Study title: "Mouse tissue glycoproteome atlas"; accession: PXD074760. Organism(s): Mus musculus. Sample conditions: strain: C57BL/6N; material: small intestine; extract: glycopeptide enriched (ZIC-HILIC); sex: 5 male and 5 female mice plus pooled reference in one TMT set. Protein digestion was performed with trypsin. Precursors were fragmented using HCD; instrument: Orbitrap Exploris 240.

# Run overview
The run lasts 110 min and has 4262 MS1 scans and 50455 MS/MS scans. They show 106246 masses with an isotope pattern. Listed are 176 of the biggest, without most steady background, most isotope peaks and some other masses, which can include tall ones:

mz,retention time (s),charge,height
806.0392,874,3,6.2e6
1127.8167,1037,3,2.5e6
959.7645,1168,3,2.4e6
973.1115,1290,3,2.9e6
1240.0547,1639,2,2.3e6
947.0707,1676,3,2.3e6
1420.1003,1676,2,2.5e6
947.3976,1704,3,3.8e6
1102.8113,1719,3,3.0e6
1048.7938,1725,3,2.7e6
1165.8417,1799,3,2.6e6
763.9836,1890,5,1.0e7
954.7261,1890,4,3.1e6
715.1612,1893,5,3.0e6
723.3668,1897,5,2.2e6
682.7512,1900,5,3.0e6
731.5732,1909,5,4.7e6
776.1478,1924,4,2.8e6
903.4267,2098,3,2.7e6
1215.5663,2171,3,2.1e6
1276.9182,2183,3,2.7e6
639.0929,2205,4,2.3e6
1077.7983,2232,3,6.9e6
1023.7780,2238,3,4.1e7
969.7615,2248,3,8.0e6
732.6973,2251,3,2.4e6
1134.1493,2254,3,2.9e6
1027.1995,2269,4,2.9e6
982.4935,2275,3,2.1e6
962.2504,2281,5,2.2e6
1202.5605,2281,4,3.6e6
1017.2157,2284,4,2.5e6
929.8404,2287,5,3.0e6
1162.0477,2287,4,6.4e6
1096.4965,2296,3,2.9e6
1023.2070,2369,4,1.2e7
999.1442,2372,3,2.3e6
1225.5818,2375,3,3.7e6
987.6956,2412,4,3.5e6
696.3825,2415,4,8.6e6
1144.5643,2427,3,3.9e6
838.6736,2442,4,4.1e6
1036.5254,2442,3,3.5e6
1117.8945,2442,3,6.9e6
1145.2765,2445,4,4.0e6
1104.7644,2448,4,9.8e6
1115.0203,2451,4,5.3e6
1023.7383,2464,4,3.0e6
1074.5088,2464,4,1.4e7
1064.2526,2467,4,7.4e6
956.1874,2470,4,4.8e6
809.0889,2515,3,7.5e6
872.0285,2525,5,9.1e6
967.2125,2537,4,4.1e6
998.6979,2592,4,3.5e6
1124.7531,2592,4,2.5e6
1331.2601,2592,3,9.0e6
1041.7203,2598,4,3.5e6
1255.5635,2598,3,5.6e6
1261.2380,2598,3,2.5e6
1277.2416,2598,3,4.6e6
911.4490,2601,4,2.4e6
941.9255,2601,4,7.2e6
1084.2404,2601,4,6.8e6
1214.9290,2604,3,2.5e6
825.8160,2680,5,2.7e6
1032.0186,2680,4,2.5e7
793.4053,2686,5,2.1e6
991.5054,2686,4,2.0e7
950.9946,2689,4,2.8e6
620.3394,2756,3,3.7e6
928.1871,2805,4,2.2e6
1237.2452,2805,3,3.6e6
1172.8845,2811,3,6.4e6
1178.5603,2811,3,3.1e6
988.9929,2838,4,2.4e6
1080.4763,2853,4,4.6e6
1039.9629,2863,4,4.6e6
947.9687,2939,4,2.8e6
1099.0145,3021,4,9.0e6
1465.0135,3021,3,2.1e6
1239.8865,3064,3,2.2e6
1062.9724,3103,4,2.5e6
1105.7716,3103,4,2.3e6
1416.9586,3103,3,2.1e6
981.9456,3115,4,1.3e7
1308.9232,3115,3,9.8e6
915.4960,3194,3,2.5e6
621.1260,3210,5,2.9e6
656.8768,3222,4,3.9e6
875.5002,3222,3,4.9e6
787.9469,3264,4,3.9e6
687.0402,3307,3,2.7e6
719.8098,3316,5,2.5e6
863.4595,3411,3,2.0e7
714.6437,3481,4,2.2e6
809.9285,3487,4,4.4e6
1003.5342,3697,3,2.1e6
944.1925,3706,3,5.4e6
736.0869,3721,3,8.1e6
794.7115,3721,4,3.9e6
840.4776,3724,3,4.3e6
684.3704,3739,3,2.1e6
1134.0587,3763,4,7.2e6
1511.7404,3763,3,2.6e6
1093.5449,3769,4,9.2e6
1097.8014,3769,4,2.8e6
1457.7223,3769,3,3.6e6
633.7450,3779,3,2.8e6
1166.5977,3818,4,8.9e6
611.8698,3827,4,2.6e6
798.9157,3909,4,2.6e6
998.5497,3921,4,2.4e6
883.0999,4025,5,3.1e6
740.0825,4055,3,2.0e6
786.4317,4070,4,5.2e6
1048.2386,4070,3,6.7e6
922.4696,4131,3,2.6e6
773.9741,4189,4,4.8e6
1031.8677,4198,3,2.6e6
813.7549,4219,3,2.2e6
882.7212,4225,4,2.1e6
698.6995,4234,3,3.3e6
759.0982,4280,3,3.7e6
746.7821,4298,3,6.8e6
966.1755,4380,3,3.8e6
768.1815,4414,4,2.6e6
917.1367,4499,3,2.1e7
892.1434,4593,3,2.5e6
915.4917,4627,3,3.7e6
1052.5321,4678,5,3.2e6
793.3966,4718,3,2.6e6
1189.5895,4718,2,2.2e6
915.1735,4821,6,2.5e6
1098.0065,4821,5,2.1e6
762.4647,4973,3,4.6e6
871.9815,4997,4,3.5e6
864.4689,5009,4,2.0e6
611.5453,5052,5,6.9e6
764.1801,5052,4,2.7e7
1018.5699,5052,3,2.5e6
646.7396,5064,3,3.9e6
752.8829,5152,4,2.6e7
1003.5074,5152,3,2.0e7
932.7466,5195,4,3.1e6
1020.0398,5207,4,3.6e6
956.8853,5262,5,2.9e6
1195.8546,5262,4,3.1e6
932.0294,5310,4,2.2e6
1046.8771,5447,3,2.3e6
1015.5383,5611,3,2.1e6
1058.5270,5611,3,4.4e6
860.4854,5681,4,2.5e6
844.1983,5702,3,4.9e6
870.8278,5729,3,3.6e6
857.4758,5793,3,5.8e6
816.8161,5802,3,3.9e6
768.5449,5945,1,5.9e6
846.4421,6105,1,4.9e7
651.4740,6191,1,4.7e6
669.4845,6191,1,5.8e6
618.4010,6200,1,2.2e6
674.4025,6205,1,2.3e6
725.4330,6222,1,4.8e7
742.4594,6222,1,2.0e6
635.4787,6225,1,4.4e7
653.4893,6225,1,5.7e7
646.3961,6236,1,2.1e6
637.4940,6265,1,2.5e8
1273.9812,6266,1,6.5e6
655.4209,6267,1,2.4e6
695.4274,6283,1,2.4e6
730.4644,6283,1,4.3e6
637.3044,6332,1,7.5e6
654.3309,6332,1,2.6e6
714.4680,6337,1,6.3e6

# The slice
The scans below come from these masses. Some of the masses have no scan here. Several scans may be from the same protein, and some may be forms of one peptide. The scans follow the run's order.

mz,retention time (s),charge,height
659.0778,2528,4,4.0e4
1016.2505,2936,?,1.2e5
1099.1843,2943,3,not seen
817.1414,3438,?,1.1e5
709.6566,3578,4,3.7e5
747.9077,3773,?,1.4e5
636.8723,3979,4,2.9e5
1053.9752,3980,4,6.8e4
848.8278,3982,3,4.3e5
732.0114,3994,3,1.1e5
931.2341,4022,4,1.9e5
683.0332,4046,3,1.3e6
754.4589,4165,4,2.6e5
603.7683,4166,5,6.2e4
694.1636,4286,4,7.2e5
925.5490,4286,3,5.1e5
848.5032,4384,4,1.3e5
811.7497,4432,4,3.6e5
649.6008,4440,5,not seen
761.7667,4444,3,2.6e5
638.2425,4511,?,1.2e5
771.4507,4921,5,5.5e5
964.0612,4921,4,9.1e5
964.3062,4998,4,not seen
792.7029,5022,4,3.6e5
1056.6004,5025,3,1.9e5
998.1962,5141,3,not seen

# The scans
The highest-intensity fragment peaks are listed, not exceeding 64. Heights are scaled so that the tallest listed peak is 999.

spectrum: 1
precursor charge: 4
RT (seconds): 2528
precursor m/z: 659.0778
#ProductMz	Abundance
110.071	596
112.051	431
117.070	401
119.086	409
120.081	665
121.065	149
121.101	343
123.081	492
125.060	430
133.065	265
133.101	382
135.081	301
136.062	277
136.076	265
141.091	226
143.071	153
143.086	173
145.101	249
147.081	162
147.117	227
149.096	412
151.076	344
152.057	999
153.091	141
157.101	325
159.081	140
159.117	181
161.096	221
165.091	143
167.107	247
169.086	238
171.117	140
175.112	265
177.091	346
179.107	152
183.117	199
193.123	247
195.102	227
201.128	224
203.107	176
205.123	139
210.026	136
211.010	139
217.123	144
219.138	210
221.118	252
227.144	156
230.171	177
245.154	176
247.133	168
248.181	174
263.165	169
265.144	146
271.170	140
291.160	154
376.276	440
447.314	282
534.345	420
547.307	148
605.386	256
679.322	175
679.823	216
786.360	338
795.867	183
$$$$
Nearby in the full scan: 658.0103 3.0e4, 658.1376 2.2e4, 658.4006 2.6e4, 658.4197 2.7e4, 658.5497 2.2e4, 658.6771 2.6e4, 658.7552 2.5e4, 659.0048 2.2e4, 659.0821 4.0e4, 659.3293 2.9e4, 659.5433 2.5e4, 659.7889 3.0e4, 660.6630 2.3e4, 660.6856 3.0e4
Top candidate: [TMT6plex]-SEASSFSASHHMTYFEASAK[TMT6plex]
Probability: 0.90
From: Ras-related protein R-Ras (Rras, P10833)
Annotation:
110.071 → immonium H
120.081 → immonium F
136.076 → immonium Y
230.171 → intact tag
376.276 → y1
447.314 → y2
534.345 → y3
605.386 → y4
679.322 → b11++
679.823 → b11++ M+1
786.360 → b13-H2O++

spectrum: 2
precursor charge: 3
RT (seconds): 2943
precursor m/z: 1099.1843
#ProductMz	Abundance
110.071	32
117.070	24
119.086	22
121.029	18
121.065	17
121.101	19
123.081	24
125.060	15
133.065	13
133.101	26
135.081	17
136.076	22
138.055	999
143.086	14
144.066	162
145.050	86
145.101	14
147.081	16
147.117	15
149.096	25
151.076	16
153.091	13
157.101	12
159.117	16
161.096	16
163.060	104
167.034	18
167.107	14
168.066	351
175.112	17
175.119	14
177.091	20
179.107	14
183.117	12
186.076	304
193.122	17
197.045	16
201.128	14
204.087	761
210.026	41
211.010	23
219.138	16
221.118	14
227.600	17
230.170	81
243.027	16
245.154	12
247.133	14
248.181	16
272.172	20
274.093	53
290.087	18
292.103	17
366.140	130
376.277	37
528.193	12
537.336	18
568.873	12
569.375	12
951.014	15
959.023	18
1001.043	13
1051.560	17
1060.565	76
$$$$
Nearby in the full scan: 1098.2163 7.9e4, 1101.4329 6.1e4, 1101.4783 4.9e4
Top candidate: no reliable match

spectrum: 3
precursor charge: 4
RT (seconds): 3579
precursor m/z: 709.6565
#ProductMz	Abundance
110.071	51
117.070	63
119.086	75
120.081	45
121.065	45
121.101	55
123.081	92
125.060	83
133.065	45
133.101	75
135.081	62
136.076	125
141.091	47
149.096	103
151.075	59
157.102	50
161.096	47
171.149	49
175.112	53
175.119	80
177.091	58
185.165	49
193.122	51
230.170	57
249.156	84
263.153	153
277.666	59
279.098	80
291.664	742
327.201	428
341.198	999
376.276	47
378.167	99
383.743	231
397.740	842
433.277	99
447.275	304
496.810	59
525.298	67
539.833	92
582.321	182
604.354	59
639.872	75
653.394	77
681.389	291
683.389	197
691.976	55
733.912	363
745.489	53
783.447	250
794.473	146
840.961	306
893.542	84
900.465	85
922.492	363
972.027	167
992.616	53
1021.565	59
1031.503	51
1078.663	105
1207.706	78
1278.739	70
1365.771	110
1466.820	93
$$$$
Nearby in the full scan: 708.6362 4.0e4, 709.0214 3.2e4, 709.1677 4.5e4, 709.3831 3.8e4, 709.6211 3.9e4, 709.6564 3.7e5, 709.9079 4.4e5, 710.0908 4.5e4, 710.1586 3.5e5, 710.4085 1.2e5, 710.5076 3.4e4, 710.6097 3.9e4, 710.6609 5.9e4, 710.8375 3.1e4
Top candidate: [TMT6plex]-GTHGVIVVYDVTSAESFVNVK[TMT6plex]R
Probability: 0.99
From: Ras-related protein Rab-35 (Rab35, Q6PHN9)
Annotation:
110.071 → immonium H
120.081 → immonium F
136.076 → immonium Y
175.119 → y1
230.170 → intact tag
263.153 → b3++
279.098 → int YD
291.664 → b4++
341.198 → b5++
378.167 → int VYD
397.740 → b6++
447.275 → b7++
496.810 → b8++
525.298 → b3
539.833 → y7++
582.321 → b4
604.354 → y8++
639.872 → y9++
653.394 → a5
681.389 → b5
683.389 → y10++
733.912 → y11++
745.489 → y4
783.447 → y12++
794.473 → b6
840.961 → y13++
893.542 → b7
922.492 → y14++
972.027 → y15++
992.616 → b8
1021.565 → y16++
1078.663 → y7
1207.706 → y8
1278.739 → y9
1365.771 → y10
1466.820 → y11

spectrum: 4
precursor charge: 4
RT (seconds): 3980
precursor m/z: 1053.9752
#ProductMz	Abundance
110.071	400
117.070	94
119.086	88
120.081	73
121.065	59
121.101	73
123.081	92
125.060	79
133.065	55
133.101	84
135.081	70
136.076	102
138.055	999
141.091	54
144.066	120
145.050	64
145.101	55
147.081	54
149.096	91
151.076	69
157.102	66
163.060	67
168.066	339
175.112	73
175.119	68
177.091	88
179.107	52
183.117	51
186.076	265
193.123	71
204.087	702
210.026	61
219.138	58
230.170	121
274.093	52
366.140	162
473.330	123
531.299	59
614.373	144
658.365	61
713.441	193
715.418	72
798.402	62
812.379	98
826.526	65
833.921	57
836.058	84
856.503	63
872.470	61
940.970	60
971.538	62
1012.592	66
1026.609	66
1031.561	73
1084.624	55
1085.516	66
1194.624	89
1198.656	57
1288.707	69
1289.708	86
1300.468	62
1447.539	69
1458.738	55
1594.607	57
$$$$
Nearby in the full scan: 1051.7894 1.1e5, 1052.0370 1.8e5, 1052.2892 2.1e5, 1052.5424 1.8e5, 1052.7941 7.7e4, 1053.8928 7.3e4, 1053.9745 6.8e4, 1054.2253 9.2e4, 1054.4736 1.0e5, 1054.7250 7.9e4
Top candidate: [TMT6plex]-SPSIVLADADMEHAVDQC[Carbamidomethyl]HEALFFNMGQC[Carbamidomethyl]C[Carbamidomethyl]C[Carbamidomethyl]AGSR
Probability: 0.90
From: Aldehyde dehydrogenase X, mitochondrial (Aldh1b1, Q9CZS1)
Annotation:
110.071 → immonium H
120.081 → immonium F
175.119 → y1
230.170 → intact tag
614.373 → b4
713.441 → b5
798.402 → b13++
812.379 → b20+++
826.526 → b6
833.921 → b14++
836.058 → b21+++
940.970 → b16++
1012.592 → b8
1198.656 → b10
1300.468 → y11
1447.539 → y12
1458.738 → b12
1594.607 → y13

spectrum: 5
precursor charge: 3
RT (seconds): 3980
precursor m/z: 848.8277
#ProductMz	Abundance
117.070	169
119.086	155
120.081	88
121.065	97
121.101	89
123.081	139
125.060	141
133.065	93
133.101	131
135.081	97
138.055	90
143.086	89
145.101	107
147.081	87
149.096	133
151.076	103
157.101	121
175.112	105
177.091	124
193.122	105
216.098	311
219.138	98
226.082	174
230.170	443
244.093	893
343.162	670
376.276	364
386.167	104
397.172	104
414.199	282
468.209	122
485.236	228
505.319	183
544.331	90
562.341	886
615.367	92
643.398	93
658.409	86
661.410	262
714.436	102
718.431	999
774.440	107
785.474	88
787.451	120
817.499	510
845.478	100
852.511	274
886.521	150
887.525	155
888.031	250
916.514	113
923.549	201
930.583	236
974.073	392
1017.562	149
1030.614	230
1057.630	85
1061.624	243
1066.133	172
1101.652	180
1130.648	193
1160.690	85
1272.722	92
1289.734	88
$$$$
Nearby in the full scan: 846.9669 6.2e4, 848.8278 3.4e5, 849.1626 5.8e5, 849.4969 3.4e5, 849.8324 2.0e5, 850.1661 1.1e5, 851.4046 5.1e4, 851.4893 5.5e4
Top candidate: NEVAALTAAGK[TMT6plex]EVMIVGVGEK[TMT6plex]
Probability: 0.99
From: ATP synthase F(1) complex subunit gamma, mitochondrial (Atp5f1c, Q91VR2)
Annotation:
216.098 → a2
226.082 → b2-H2O
230.170 → intact tag
244.093 → b2
343.162 → b3
376.276 → y1
397.172 → b4-NH3
414.199 → b4
468.209 → b5-NH3
485.236 → b5
505.319 → y2
544.331 → y3-H2O
562.341 → y3
615.367 → int AGK[TMT6plex]E
643.398 → y4-H2O
661.410 → y4
718.431 → y5
817.499 → y6
852.511 → y12++
888.031 → y13++
923.549 → y14++
930.583 → y7
974.073 → y15++
1030.614 → y16++
1061.624 → y8
1066.133 → y17++
1101.652 → y18++
1160.690 → y9
1272.722 → prec++
1289.734 → y10

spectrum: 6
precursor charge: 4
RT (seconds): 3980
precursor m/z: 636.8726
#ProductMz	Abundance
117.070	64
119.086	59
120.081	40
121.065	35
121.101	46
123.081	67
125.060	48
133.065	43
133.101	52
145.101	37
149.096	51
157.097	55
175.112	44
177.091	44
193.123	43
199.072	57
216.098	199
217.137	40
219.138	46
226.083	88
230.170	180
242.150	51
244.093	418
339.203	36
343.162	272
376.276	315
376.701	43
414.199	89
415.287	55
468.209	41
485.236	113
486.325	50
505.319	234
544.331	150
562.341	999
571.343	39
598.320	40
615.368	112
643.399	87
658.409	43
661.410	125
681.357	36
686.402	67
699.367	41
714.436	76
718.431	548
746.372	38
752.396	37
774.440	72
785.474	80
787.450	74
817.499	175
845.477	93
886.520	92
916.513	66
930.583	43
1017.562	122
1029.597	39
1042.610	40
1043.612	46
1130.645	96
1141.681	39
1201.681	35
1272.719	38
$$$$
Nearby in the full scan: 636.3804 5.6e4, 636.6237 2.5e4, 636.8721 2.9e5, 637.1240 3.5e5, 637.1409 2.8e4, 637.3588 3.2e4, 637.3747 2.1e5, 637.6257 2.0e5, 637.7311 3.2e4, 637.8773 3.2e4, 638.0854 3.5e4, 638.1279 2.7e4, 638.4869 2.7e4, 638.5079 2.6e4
Same neutral mass as scan 5, in a different charge state and at about the same time. The peaks in common include that scan's b5, y1, y2, y3, y4, y5, y6 and y7.
Top candidate: NEVAALTAAGK[TMT6plex]EVMIVGVGEK[TMT6plex]
Probability: 0.99
From: ATP synthase F(1) complex subunit gamma, mitochondrial (Atp5f1c, Q91VR2)
Annotation:
157.097 → int VG
216.098 → a2
226.083 → b2-H2O
230.170 → intact tag
242.150 → int VAA
244.093 → b2
343.162 → b3
376.276 → y1
414.199 → b4
415.287 → int GK[TMT6plex]
468.209 → b5-NH3
485.236 → b5
486.325 → int AGK[TMT6plex]
505.319 → y2
544.331 → y3-H2O
562.341 → y3
598.320 → b6
615.368 → int AGK[TMT6plex]E
643.399 → y4-H2O
661.410 → y4
681.357 → b7-H2O
699.367 → b7
718.431 → y5
752.396 → b8-H2O
817.499 → y6
930.583 → y7
1043.612 → y8-H2O
1272.719 → y10-NH3

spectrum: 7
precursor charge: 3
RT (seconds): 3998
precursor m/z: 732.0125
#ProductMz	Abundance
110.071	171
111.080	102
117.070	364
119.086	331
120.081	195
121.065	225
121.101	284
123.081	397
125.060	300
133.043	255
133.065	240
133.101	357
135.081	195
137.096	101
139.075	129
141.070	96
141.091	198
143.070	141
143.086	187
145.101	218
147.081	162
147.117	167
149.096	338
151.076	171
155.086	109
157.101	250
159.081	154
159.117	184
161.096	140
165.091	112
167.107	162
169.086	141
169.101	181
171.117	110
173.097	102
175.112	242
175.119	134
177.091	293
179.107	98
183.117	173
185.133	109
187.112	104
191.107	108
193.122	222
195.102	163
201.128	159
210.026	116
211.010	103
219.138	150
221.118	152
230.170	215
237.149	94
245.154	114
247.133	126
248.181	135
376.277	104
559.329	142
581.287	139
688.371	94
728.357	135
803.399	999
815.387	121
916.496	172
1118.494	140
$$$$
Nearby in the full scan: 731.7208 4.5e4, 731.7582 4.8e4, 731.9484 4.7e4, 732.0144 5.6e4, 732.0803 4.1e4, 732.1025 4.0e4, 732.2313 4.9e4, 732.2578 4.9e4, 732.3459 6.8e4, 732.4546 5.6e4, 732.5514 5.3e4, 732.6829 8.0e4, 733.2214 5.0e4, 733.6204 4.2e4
Top candidate: [TMT6plex]-SLEEDIC[Carbamidomethyl]SDTSFMFQR
Probability: 0.99
From: Annexin A4 (Anxa4, P97429)
Annotation:
120.081 → immonium F
133.043 → immonium C(cam)
175.119 → y1
230.170 → intact tag
559.329 → b3
581.287 → y4
688.371 → b4
728.357 → y5
803.399 → b5
815.387 → y6
1118.494 → y9

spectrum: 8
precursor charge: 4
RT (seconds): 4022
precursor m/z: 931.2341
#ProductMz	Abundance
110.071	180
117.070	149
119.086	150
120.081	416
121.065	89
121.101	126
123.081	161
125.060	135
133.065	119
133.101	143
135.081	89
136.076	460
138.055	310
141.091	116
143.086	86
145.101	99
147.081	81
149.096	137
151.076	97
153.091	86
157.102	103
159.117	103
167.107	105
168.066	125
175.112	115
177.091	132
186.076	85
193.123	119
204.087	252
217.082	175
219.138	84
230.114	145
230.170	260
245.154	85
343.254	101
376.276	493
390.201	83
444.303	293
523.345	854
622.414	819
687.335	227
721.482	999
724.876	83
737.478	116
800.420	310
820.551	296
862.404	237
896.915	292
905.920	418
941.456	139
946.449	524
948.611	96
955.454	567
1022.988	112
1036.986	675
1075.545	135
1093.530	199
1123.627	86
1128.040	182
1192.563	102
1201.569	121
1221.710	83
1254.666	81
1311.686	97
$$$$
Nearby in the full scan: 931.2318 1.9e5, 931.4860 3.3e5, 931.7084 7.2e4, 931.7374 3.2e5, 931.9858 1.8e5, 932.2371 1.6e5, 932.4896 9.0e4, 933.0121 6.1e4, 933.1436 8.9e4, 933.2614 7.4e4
Top candidate: [TMT6plex]-LTPPVQEEMGHC[Carbamidomethyl]DSVYLSEVGDTQVVVFK[TMT6plex]
Probability: 0.99
From: T-complex protein 1 subunit theta (Cct8, P42932)
Annotation:
110.071 → immonium H
120.081 → immonium F
136.076 → immonium Y
217.082 → int SE
230.114 → int TQ
230.170 → intact tag
343.254 → b1
376.276 → y1
444.303 → b2
523.345 → y2
622.414 → y3
721.482 → y4
724.876 → b11++
737.478 → b5
820.551 → y5
862.404 → b13++
896.915 → b14-H2O++
905.920 → b14++
946.449 → b15-H2O++
948.611 → y6
955.454 → b15++
1036.986 → b16++
1093.530 → b17++
1123.627 → b8
1128.040 → b18-H2O++
1192.563 → b19-H2O++
1201.569 → b19++
1221.710 → y9
1254.666 → b9
1311.686 → b10

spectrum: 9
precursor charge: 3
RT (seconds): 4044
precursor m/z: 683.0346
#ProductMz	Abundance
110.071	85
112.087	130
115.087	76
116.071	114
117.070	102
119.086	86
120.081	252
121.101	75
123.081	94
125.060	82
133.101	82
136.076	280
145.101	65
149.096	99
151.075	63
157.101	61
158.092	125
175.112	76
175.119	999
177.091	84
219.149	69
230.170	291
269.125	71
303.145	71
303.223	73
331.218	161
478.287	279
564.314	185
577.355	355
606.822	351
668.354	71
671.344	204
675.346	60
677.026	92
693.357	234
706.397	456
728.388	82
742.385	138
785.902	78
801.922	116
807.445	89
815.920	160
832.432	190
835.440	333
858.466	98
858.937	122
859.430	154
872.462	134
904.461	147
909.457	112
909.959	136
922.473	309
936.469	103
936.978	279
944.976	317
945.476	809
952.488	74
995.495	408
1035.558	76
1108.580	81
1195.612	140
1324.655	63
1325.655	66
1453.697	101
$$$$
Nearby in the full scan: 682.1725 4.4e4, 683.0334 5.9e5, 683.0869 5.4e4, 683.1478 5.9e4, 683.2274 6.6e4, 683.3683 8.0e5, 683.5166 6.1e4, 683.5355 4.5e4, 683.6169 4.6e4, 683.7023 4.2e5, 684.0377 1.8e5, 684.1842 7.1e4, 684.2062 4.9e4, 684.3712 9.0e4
Top candidate: [TMT6plex]-TFVEESIYREFLER
Probability: 0.99
From: Aldehyde dehydrogenase X, mitochondrial (Aldh1b1, Q9CZS1)
Annotation:
112.087 → immonium R-NH3
120.081 → immonium F
136.076 → immonium Y
158.092 → y1-NH3
175.119 → y1
230.170 → intact tag
303.223 → a1
331.218 → b1
478.287 → b2
564.314 → y4
577.355 → b3
606.822 → y9++
671.344 → y10++
675.346 → y5-H2O
677.026 → prec-H2O+++
693.357 → y5
706.397 → b4
742.385 → b10++
807.445 → a5
815.920 → b11++
832.432 → y6-NH3
835.440 → b5
858.937 → y13++
872.462 → b12++
904.461 → b6-H2O
922.473 → b6
936.978 → b13++
995.495 → y7-NH3
1035.558 → b7
1108.580 → y8-NH3
1195.612 → y9-NH3
1324.655 → y10-NH3
1325.655 → y10-NH3 M+1
1453.697 → y11-NH3

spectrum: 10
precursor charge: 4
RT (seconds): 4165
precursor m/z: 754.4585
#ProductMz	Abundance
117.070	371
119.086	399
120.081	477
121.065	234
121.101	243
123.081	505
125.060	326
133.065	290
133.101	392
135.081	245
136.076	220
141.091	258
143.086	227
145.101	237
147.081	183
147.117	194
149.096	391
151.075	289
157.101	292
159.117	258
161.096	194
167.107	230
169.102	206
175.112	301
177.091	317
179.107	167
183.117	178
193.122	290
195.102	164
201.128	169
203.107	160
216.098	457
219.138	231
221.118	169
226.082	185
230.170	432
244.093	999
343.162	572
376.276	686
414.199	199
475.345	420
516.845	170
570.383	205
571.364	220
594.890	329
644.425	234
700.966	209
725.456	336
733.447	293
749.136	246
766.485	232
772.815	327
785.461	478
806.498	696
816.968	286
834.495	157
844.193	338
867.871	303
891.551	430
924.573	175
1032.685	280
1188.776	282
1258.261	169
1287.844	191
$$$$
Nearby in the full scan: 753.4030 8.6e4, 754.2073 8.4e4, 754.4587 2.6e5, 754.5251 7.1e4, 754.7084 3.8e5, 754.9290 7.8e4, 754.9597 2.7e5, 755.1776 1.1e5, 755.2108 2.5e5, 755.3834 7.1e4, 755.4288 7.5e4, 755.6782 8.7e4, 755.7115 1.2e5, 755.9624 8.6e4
Against scan 6, the neutral mass is about 470.34 Da heavier. The peaks in common include scan 6's b2, b3, b4 and y1. Moved by the same mass: that scan's y3 to 1032.685 (y5 here), y5 to 1188.776 (y7 here), y6 to 1287.844 (y8 here).
Top candidate: NEVAALTAAGK[TMT6plex]EVMIVGVGEK[TMT6plex]IK[TMT6plex]
Probability: 0.99
From: ATP synthase F(1) complex subunit gamma, mitochondrial (Atp5f1c, Q91VR2)
Annotation:
216.098 → a2
226.082 → b2-H2O
230.170 → intact tag
244.093 → b2
343.162 → b3
376.276 → y1
414.199 → b4
516.845 → y5++
594.890 → y7++
644.425 → y8++
700.966 → y9++
725.456 → y14+++
749.136 → y15+++
766.485 → y10++
772.815 → y16+++
806.498 → y17+++
844.193 → y18+++
867.871 → y19+++
891.551 → y20+++
924.573 → y21+++
1032.685 → y5
1188.776 → y7
1287.844 → y8

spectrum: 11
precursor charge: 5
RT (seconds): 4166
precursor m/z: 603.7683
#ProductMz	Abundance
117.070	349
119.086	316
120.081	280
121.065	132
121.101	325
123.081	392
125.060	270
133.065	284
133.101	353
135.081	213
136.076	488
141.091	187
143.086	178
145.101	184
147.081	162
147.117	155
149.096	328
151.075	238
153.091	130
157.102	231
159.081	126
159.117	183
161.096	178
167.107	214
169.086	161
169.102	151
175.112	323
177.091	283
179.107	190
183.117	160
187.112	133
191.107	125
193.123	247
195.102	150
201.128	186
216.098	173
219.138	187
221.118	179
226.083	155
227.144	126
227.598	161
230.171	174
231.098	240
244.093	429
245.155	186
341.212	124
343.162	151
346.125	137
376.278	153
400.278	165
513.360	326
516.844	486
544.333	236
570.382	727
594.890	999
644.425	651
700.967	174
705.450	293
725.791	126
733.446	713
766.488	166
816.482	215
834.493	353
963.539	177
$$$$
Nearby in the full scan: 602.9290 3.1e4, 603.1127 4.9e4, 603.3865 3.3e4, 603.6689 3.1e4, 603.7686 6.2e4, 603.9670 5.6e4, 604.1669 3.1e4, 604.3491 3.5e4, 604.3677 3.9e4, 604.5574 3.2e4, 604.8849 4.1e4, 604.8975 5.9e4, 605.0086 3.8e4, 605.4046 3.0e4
The same neutral mass as scan 10, at another charge and at about the same time. Recurring here: that scan's b2, b3, y1, y5++, y7++, y8++, y9++ and y10++.
Top candidate: NEVAALTAAGK[TMT6plex]EVMIVGVGEK[TMT6plex]IK[TMT6plex]
Probability: 0.90
From: ATP synthase F(1) complex subunit gamma, mitochondrial (Atp5f1c, Q91VR2)
Annotation:
216.098 → a2
226.083 → b2-H2O
230.171 → intact tag
244.093 → b2
343.162 → b3
376.278 → y1
516.844 → y5++
544.333 → int GK[TMT6plex]E
594.890 → y7++
644.425 → y8++
700.967 → y9++
766.488 → y10++

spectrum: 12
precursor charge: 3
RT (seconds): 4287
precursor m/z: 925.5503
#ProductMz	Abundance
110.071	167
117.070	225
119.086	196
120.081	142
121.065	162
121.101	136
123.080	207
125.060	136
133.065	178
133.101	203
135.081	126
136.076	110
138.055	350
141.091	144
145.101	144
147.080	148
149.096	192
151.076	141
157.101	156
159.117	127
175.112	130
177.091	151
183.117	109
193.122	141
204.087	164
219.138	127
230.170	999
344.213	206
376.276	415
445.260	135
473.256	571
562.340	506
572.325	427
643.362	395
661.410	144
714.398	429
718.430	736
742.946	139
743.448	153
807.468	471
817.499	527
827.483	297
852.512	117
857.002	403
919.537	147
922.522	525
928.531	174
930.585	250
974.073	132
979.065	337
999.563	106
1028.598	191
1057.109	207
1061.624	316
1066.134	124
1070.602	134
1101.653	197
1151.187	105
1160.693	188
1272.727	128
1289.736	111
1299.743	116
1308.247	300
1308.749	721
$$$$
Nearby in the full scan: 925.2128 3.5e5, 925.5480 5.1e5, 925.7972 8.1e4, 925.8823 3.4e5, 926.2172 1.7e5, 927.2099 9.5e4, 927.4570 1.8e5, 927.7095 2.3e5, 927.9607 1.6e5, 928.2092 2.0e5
Top candidate: [TMT6plex]-NEVAALTAAGK[TMT6plex]EVMIVGVGEK[TMT6plex] with an M+1 precursor
Probability: 0.99
From: ATP synthase F(1) complex subunit gamma, mitochondrial (Atp5f1c, Q91VR2)
Annotation:
230.170 → intact tag
344.213 → b1
376.276 → y1
445.260 → a2
473.256 → b2
562.340 → y3
572.325 → b3
643.362 → b4
661.410 → y4
714.398 → b5
718.430 → y5
742.946 → b11++
743.448 → b11++ M+1
807.468 → b12++
817.499 → y6
827.483 → b6
852.512 → y12++
857.002 → b13++
919.537 → prec-NH3+++
922.522 → b14++
928.531 → b7
930.585 → y7
974.073 → y15++
979.065 → b15++
999.563 → b8
1028.598 → b16++
1057.109 → b17++
1061.624 → y8
1066.134 → y17++
1070.602 → b9
1101.653 → y18++
1151.187 → y19++
1160.693 → y9
1289.736 → y10

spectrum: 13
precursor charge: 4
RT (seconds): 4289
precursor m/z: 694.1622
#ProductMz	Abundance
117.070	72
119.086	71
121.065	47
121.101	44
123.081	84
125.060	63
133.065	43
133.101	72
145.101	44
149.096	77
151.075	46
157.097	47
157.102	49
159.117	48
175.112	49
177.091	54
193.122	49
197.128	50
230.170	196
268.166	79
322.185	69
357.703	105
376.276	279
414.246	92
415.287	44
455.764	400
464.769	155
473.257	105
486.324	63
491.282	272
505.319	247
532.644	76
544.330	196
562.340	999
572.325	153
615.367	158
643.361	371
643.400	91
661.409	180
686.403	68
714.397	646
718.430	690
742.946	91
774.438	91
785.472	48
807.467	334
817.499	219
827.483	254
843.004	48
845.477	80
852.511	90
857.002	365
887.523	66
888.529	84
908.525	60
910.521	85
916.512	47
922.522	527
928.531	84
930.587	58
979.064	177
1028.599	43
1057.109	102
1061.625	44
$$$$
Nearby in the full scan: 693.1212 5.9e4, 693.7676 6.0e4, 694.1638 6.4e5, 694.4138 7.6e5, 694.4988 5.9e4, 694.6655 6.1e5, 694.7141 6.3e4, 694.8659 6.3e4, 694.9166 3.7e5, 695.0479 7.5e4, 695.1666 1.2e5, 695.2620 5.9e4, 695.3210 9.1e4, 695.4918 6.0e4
Compared with scan 6, this peptide measures about 229.16 Da heavier. The peaks in common include scan 6's y1, y2, y3, y4, y5, y6 and y7. Shifted by that mass: that scan's b2 to 473.257, b3 to 572.325, b4 to 643.361, b5 to 714.397, b6 to 827.483.
Top candidate: [TMT6plex]-NEVAALTAAGK[TMT6plex]EVMIVGVGEK[TMT6plex]
Probability: 0.99
From: ATP synthase F(1) complex subunit gamma, mitochondrial (Atp5f1c, Q91VR2)
Annotation:
157.097 → int VG
230.170 → intact tag
376.276 → y1
415.287 → int GK[TMT6plex]
473.257 → b2
486.324 → int AGK[TMT6plex]
505.319 → y2
544.330 → a3
562.340 → y3
572.325 → b3
615.367 → a4
643.361 → b4
643.400 → y4-H2O
661.409 → y4
686.403 → a5
714.397 → b5
718.430 → y5
742.946 → b11++
807.467 → b12++
817.499 → y6
827.483 → b6
852.511 → y12++
857.002 → b13++
910.521 → b7-H2O
922.522 → b14++
928.531 → b7
930.587 → y7
979.064 → b15++
1028.599 → b16++
1057.109 → b17++
1061.625 → y8

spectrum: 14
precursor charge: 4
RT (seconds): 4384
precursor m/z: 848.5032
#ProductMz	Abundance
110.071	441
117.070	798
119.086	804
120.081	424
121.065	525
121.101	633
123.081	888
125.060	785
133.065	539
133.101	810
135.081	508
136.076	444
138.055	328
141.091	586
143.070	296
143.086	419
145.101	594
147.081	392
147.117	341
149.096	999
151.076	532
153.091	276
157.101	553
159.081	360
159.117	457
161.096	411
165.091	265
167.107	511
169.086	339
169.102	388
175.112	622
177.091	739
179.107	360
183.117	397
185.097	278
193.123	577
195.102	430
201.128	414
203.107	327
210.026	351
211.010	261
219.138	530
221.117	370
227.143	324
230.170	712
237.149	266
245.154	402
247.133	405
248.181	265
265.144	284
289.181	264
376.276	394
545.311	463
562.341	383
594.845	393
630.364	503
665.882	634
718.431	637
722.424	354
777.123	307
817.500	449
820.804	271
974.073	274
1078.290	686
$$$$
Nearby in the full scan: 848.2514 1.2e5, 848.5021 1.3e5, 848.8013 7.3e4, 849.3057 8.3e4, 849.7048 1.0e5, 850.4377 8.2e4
Top candidate: [TMT6plex]-QMK[TMT6plex]NEVAALTAAGK[TMT6plex]EVMIVGVGEK[TMT6plex] with an M+1 precursor
Probability: 0.90
From: ATP synthase F(1) complex subunit gamma, mitochondrial (Atp5f1c, Q91VR2)
Annotation:
230.170 → intact tag
376.276 → y1
545.311 → b5++
562.341 → y3
594.845 → b6++
630.364 → b7++
665.882 → b8++
718.431 → y5
722.424 → b9++
777.123 → b16+++
817.500 → y6
820.804 → b17+++
974.073 → y15++

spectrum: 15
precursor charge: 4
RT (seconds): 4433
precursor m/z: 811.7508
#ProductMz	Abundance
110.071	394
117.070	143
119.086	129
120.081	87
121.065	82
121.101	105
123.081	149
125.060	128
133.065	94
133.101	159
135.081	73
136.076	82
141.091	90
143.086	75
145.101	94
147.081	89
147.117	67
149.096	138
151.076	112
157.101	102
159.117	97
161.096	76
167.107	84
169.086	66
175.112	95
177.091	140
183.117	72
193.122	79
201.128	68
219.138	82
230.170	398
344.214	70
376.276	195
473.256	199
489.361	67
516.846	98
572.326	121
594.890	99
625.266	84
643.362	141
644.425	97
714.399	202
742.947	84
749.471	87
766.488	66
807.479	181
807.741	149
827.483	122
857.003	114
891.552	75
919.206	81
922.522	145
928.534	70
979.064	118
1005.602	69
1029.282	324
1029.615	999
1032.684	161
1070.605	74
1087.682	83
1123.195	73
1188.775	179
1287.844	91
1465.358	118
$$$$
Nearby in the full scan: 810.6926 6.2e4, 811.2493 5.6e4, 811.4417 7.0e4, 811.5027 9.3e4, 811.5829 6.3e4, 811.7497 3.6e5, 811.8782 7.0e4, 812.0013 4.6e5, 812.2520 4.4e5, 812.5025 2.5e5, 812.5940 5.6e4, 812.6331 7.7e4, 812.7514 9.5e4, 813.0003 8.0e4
Compared with scan 11, this peptide measures about 229.17 Da heavier. Recurring here: scan 11's y1, y5++, y7++, y8++ and y10++. Shifted by that mass: that scan's b2 to 473.256, b3 to 572.326.
Top candidate: [TMT6plex]-NEVAALTAAGK[TMT6plex]EVMIVGVGEK[TMT6plex]IK[TMT6plex]
Probability: 0.99
From: ATP synthase F(1) complex subunit gamma, mitochondrial (Atp5f1c, Q91VR2)
Annotation:
230.170 → intact tag
344.214 → b1
376.276 → y1
473.256 → b2
489.361 → y2
516.846 → y5++
572.326 → b3
594.890 → y7++
643.362 → b4
644.425 → y8++
714.399 → b5
742.947 → b11++
766.488 → y10++
827.483 → b6
857.003 → b13++
891.552 → y20+++
919.206 → b21+++
922.522 → b14++
928.534 → b7
979.064 → b15++
1032.684 → y5
1070.605 → b9
1087.682 → y14++
1123.195 → y15++
1188.775 → y7
1287.844 → y8

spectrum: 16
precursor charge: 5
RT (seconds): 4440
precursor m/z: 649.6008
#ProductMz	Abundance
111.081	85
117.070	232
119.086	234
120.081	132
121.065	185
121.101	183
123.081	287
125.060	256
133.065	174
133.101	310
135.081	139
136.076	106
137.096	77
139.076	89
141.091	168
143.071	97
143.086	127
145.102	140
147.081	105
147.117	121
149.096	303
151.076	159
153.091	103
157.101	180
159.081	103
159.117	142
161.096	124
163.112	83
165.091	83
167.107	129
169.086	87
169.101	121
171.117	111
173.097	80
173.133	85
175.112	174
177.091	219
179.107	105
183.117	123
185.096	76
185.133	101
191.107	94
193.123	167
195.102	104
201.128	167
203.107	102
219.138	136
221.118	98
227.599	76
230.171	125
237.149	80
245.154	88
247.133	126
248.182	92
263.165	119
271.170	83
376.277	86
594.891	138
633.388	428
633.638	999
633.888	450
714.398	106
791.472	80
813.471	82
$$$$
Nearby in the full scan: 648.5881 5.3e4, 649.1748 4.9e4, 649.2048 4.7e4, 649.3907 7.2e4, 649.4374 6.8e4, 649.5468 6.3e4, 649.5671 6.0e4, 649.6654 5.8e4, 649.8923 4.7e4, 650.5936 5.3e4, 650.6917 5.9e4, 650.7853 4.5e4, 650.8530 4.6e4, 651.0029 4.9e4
The same neutral mass as scan 15, at another charge and at about the same time. The peaks in common include that scan's b5, y1 and y7++.
Top candidate: [TMT6plex]-NEVAALTAAGK[TMT6plex]EVMIVGVGEK[TMT6plex]IK[TMT6plex]
Probability: 0.60
From: ATP synthase F(1) complex subunit gamma, mitochondrial (Atp5f1c, Q91VR2), if the peptide is right
Annotation:
230.171 → intact tag
376.277 → y1
594.891 → y7++
714.398 → b5

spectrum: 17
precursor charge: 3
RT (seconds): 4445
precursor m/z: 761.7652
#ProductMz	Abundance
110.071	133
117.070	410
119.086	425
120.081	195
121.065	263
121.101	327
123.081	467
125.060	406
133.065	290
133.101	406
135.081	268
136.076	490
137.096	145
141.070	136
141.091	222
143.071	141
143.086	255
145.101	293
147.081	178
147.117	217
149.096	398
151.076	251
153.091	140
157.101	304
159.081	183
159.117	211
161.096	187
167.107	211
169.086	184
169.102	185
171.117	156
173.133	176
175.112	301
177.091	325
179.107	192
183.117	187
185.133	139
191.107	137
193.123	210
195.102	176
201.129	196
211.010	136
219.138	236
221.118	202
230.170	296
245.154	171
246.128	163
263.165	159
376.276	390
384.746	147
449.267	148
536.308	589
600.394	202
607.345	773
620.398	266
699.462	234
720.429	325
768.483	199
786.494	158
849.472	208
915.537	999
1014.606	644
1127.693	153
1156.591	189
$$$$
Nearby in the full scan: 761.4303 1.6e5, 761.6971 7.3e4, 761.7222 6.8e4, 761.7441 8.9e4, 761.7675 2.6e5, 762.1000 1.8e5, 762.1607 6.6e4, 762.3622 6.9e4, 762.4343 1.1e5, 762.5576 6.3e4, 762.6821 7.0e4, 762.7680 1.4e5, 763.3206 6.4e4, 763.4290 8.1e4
Top candidate: [TMT6plex]-IGLSVSEVISGYEIAC[Carbamidomethyl]K[TMT6plex]
Probability: 0.99
From: T-complex protein 1 subunit theta (Cct8, P42932)
Annotation:
136.076 → immonium Y
230.170 → intact tag
376.276 → y1
536.308 → y2
600.394 → b4
607.345 → y3
699.462 → b5
720.429 → y4
768.483 → b6-H2O
786.494 → b6
849.472 → y5
915.537 → b7
1014.606 → b8
1127.693 → b9
1156.591 → y8

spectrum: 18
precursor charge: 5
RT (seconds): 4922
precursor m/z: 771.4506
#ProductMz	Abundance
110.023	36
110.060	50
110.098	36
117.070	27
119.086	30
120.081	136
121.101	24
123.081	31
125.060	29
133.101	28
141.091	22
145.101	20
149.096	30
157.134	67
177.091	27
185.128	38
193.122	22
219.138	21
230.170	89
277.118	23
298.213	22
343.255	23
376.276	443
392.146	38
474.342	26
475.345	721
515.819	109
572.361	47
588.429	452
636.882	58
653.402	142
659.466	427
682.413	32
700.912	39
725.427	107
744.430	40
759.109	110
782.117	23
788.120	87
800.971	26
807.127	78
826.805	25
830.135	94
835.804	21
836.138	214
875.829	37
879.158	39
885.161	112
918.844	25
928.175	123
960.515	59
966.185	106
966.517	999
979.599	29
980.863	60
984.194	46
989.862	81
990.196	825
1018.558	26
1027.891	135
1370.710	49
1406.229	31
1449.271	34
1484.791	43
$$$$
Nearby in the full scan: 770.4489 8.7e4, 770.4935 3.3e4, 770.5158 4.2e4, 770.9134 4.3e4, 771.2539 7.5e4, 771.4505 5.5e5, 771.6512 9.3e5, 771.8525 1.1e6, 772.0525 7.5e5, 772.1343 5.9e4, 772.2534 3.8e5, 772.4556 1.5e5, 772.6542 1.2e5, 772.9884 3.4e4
Top candidate: [TMT6plex]-ISQK[TMT6plex]DIEQSIK[TMT6plex]SETSGSFEDALLAIVK[TMT6plex]
Probability: 0.99
From: Annexin A4 (Anxa4, P97429)
Annotation:
120.081 → immonium F
157.134 → int AL-CO
185.128 → int AL
230.170 → intact tag
277.118 → int FE
298.213 → int ALL
343.255 → b1
376.276 → y1
392.146 → int FED
475.345 → y2
515.819 → b5++
572.361 → b6++
588.429 → y3
636.882 → b7++
653.402 → b11+++
659.466 → y4
682.413 → b12+++
700.912 → b8++
725.427 → b13+++
744.430 → b9++
759.109 → b14+++
788.120 → b15+++
800.971 → b10++
807.127 → b16+++
836.138 → b17+++
885.161 → b18+++
928.175 → b19+++
966.517 → b20+++
979.599 → b11++
990.196 → b21+++
1027.891 → b22+++
1449.271 → b20++
1484.791 → b21++

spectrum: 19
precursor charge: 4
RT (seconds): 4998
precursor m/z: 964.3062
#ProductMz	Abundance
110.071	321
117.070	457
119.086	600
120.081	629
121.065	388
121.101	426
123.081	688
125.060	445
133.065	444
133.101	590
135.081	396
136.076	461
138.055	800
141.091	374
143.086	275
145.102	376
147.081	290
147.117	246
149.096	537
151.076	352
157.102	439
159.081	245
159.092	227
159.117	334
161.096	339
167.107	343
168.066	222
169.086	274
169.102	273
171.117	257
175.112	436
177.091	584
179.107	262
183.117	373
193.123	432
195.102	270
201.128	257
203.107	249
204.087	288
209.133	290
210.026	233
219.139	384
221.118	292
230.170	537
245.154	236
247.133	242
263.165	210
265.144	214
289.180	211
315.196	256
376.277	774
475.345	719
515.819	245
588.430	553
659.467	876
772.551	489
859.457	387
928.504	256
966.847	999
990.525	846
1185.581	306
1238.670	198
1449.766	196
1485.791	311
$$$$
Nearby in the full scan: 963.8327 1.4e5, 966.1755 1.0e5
Against scan 18, the neutral mass is about 0.98 Da heavier. Recurring here: scan 18's b5++, y1, y2, y3 and y4. Moved by the same mass, divided by the ion's charge: that scan's b19+++ to 928.504, b20++ to 1449.766, b20+++ to 966.847, b21+++ to 990.525.
Top candidate: [TMT6plex]-ISQK[TMT6plex]DIEQ[Deamidated]SIK[TMT6plex]SETSGSFEDALLAIVK[TMT6plex]
Probability: 0.65
Close rivals: [TMT6plex]-ISQK[TMT6plex]DIEQSIK[TMT6plex]SETSGSFEDALLAIVK[TMT6plex] with an M+1 precursor [0.10]
From: Annexin A4 (Anxa4, P97429), if the peptide is right
Annotation for the leading candidate:
120.081 → immonium F
230.170 → intact tag
376.277 → y1
475.345 → y2
515.819 → b5++
588.430 → y3
659.467 → y4
772.551 → y5
928.504 → b19+++
966.847 → b20+++
990.525 → b21+++
1449.766 → b20++

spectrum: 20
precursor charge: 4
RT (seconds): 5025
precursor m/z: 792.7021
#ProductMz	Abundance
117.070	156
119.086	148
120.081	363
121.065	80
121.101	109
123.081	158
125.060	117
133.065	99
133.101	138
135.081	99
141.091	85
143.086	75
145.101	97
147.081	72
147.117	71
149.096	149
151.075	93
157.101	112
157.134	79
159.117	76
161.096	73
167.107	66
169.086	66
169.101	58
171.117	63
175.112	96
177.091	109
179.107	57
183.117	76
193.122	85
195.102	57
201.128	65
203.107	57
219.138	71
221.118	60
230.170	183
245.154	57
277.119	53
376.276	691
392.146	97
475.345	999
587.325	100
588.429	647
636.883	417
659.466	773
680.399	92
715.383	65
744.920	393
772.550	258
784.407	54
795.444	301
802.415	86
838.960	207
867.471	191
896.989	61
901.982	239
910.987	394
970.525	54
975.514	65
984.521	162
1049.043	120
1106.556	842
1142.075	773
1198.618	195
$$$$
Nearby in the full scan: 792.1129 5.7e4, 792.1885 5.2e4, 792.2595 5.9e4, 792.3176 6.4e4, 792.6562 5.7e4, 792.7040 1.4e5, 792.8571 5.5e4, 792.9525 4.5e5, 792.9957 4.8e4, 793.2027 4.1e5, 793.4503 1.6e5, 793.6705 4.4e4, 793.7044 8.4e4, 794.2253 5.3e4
Compared with scan 18, the neutral mass is about 685.44 Da lighter. Shared peaks include that scan's y1, y2, y3 and y4. Shifted by that mass, divided by the ion's charge: that scan's b11++ to 636.883 (b7++ here), b20++ to 1106.556 (b16++ here), b21++ to 1142.075 (b17++ here).
Top candidate: [TMT6plex]-DIEQSIK[TMT6plex]SETSGSFEDALLAIVK[TMT6plex]
Probability: 0.99
From: Annexin A4 (Anxa4, P97429)
Annotation:
120.081 → immonium F
230.170 → intact tag
277.119 → int FE
376.276 → y1
392.146 → int FED
475.345 → y2
587.325 → b3
588.429 → y3
636.883 → b7++
659.466 → y4
680.399 → b8++
715.383 → b4
744.920 → b9++
772.550 → y5
784.407 → b5-H2O
795.444 → b10++
802.415 → b5
838.960 → b11++
867.471 → b12++
901.982 → b13-H2O++
910.987 → b13++
975.514 → b14-H2O++
984.521 → b14++
1049.043 → b15++
1106.556 → b16++
1142.075 → b17++
1198.618 → b18++

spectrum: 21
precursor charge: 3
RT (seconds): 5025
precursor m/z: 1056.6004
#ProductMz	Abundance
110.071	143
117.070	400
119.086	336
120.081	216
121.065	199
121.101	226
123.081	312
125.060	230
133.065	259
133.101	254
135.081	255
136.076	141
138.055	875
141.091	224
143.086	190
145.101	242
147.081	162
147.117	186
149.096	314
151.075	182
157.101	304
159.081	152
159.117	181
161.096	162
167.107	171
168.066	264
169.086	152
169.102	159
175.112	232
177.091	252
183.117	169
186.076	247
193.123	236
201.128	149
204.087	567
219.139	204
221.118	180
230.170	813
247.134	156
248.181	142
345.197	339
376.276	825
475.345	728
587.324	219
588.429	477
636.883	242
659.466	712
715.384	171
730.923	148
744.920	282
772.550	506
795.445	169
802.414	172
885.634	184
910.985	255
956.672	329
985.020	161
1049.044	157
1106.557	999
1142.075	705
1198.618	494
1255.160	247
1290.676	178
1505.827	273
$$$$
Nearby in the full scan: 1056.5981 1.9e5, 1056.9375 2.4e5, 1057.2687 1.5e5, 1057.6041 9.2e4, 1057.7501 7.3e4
The same neutral mass as scan 20, at another charge and at about the same time. Recurring here: scan 20's b16++, b17++, b18++, y1, y2, y3, y4 and y5.
Top candidate: [TMT6plex]-DIEQSIK[TMT6plex]SETSGSFEDALLAIVK[TMT6plex]
Probability: 0.99
From: Annexin A4 (Anxa4, P97429)
Annotation:
120.081 → immonium F
230.170 → intact tag
345.197 → b1
376.276 → y1
475.345 → y2
587.324 → b3
588.429 → y3
636.883 → b7++
659.466 → y4
715.384 → b4
744.920 → b9++
772.550 → y5
795.445 → b10++
802.414 → b5
885.634 → y6
910.985 → b13++
956.672 → y7
1049.044 → b15++
1106.557 → b16++
1142.075 → b17++
1198.618 → b18++
1255.160 → b19++
1290.676 → b20++

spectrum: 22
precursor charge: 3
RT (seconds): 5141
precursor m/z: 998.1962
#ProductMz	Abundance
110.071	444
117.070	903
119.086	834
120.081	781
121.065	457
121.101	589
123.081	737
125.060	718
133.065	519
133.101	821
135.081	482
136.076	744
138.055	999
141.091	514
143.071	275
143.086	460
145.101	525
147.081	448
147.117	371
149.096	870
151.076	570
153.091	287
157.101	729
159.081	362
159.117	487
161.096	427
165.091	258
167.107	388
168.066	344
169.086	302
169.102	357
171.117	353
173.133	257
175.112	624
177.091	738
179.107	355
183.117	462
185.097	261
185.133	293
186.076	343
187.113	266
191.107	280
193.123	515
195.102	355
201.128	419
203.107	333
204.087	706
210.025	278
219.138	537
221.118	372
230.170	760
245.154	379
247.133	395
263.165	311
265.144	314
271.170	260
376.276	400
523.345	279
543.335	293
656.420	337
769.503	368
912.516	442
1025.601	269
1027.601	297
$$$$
Top candidate: [TMT6plex]-ALELLNSGYEFDEGSIIFNQFK[TMT6plex]
Probability: 0.90
From: ATP synthase F(1) complex subunit gamma, mitochondrial (Atp5f1c, Q91VR2)
Annotation:
120.081 → immonium F
136.076 → immonium Y
230.170 → intact tag
376.276 → y1
523.345 → y2
543.335 → b3
656.420 → b4
769.503 → b5
912.516 → y5
1025.601 → y6
1027.601 → b8

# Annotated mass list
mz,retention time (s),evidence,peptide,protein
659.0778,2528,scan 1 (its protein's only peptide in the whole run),[TMT6plex]-SEASSFSASHHMTYFEASAK[TMT6plex],Rras (rests on one peptide)
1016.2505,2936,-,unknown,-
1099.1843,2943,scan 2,unknown,-
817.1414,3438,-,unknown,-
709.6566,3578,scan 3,[TMT6plex]-GTHGVIVVYDVTSAESFVNVK[TMT6plex]R,Rab35
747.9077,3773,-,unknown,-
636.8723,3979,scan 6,NEVAALTAAGK[TMT6plex]EVMIVGVGEK[TMT6plex],Atp5f1c
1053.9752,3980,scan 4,[TMT6plex]-SPSIVLADADMEHAVDQC[Carbamidomethyl]HEALFFNMGQC[Carbamidomethyl]C[Carbamidomethyl]C[Carbamidomethyl]AGSR,Aldh1b1
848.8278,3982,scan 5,NEVAALTAAGK[TMT6plex]EVMIVGVGEK[TMT6plex],Atp5f1c
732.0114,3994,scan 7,[TMT6plex]-SLEEDIC[Carbamidomethyl]SDTSFMFQR,Anxa4
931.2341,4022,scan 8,[TMT6plex]-LTPPVQEEMGHC[Carbamidomethyl]DSVYLSEVGDTQVVVFK[TMT6plex],Cct8
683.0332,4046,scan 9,[TMT6plex]-TFVEESIYREFLER,Aldh1b1
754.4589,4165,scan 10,NEVAALTAAGK[TMT6plex]EVMIVGVGEK[TMT6plex]IK[TMT6plex],Atp5f1c
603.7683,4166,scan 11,NEVAALTAAGK[TMT6plex]EVMIVGVGEK[TMT6plex]IK[TMT6plex],Atp5f1c
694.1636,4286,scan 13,[TMT6plex]-NEVAALTAAGK[TMT6plex]EVMIVGVGEK[TMT6plex],Atp5f1c
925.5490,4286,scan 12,[TMT6plex]-NEVAALTAAGK[TMT6plex]EVMIVGVGEK[TMT6plex] with an M+1 precursor,Atp5f1c
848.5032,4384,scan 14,[TMT6plex]-QMK[TMT6plex]NEVAALTAAGK[TMT6plex]EVMIVGVGEK[TMT6plex] with an M+1 precursor,Atp5f1c
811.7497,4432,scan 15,[TMT6plex]-NEVAALTAAGK[TMT6plex]EVMIVGVGEK[TMT6plex]IK[TMT6plex],Atp5f1c
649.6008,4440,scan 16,[TMT6plex]-NEVAALTAAGK[TMT6plex]EVMIVGVGEK[TMT6plex]IK[TMT6plex] (uncertain),"Atp5f1c, if the peptide is right"
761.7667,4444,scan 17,[TMT6plex]-IGLSVSEVISGYEIAC[Carbamidomethyl]K[TMT6plex],Cct8
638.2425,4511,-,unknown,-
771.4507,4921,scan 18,[TMT6plex]-ISQK[TMT6plex]DIEQSIK[TMT6plex]SETSGSFEDALLAIVK[TMT6plex],Anxa4
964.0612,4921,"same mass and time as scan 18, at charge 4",[TMT6plex]-ISQK[TMT6plex]DIEQSIK[TMT6plex]SETSGSFEDALLAIVK[TMT6plex],Anxa4
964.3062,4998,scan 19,[TMT6plex]-ISQK[TMT6plex]DIEQ[Deamidated]SIK[TMT6plex]SETSGSFEDALLAIVK[TMT6plex] (uncertain),"Anxa4, if the peptide is right"
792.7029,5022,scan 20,[TMT6plex]-DIEQSIK[TMT6plex]SETSGSFEDALLAIVK[TMT6plex],Anxa4
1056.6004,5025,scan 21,[TMT6plex]-DIEQSIK[TMT6plex]SETSGSFEDALLAIVK[TMT6plex],Anxa4
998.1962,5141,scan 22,[TMT6plex]-ALELLNSGYEFDEGSIIFNQFK[TMT6plex],Atp5f1c

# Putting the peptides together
- Scans 4 and 9: 2 peptides of Aldehyde dehydrogenase X, mitochondrial (Aldh1b1, Q9CZS1). These scans cover residues 292-340 of its 519 residues.
- Scans 5, 6, 10, 11, 12, 13, 14, 15 and 22: 4 peptides of ATP synthase F(1) complex subunit gamma, mitochondrial (Atp5f1c, Q91VR2). These scans cover residues 113-138 and 170-191 of its 298 residues. Scan 16 may belong here too.
- Scans 7, 18, 20 and 21: 3 peptides of Annexin A4 (Anxa4, P97429). These scans cover residues 135-150 and 215-241 of its 319 residues. Scan 19 may belong here too.
- Scans 8 and 17: 2 peptides of T-complex protein 1 subunit theta (Cct8, P42932). These scans cover residues 121-137 and 336-364 of its 548 residues.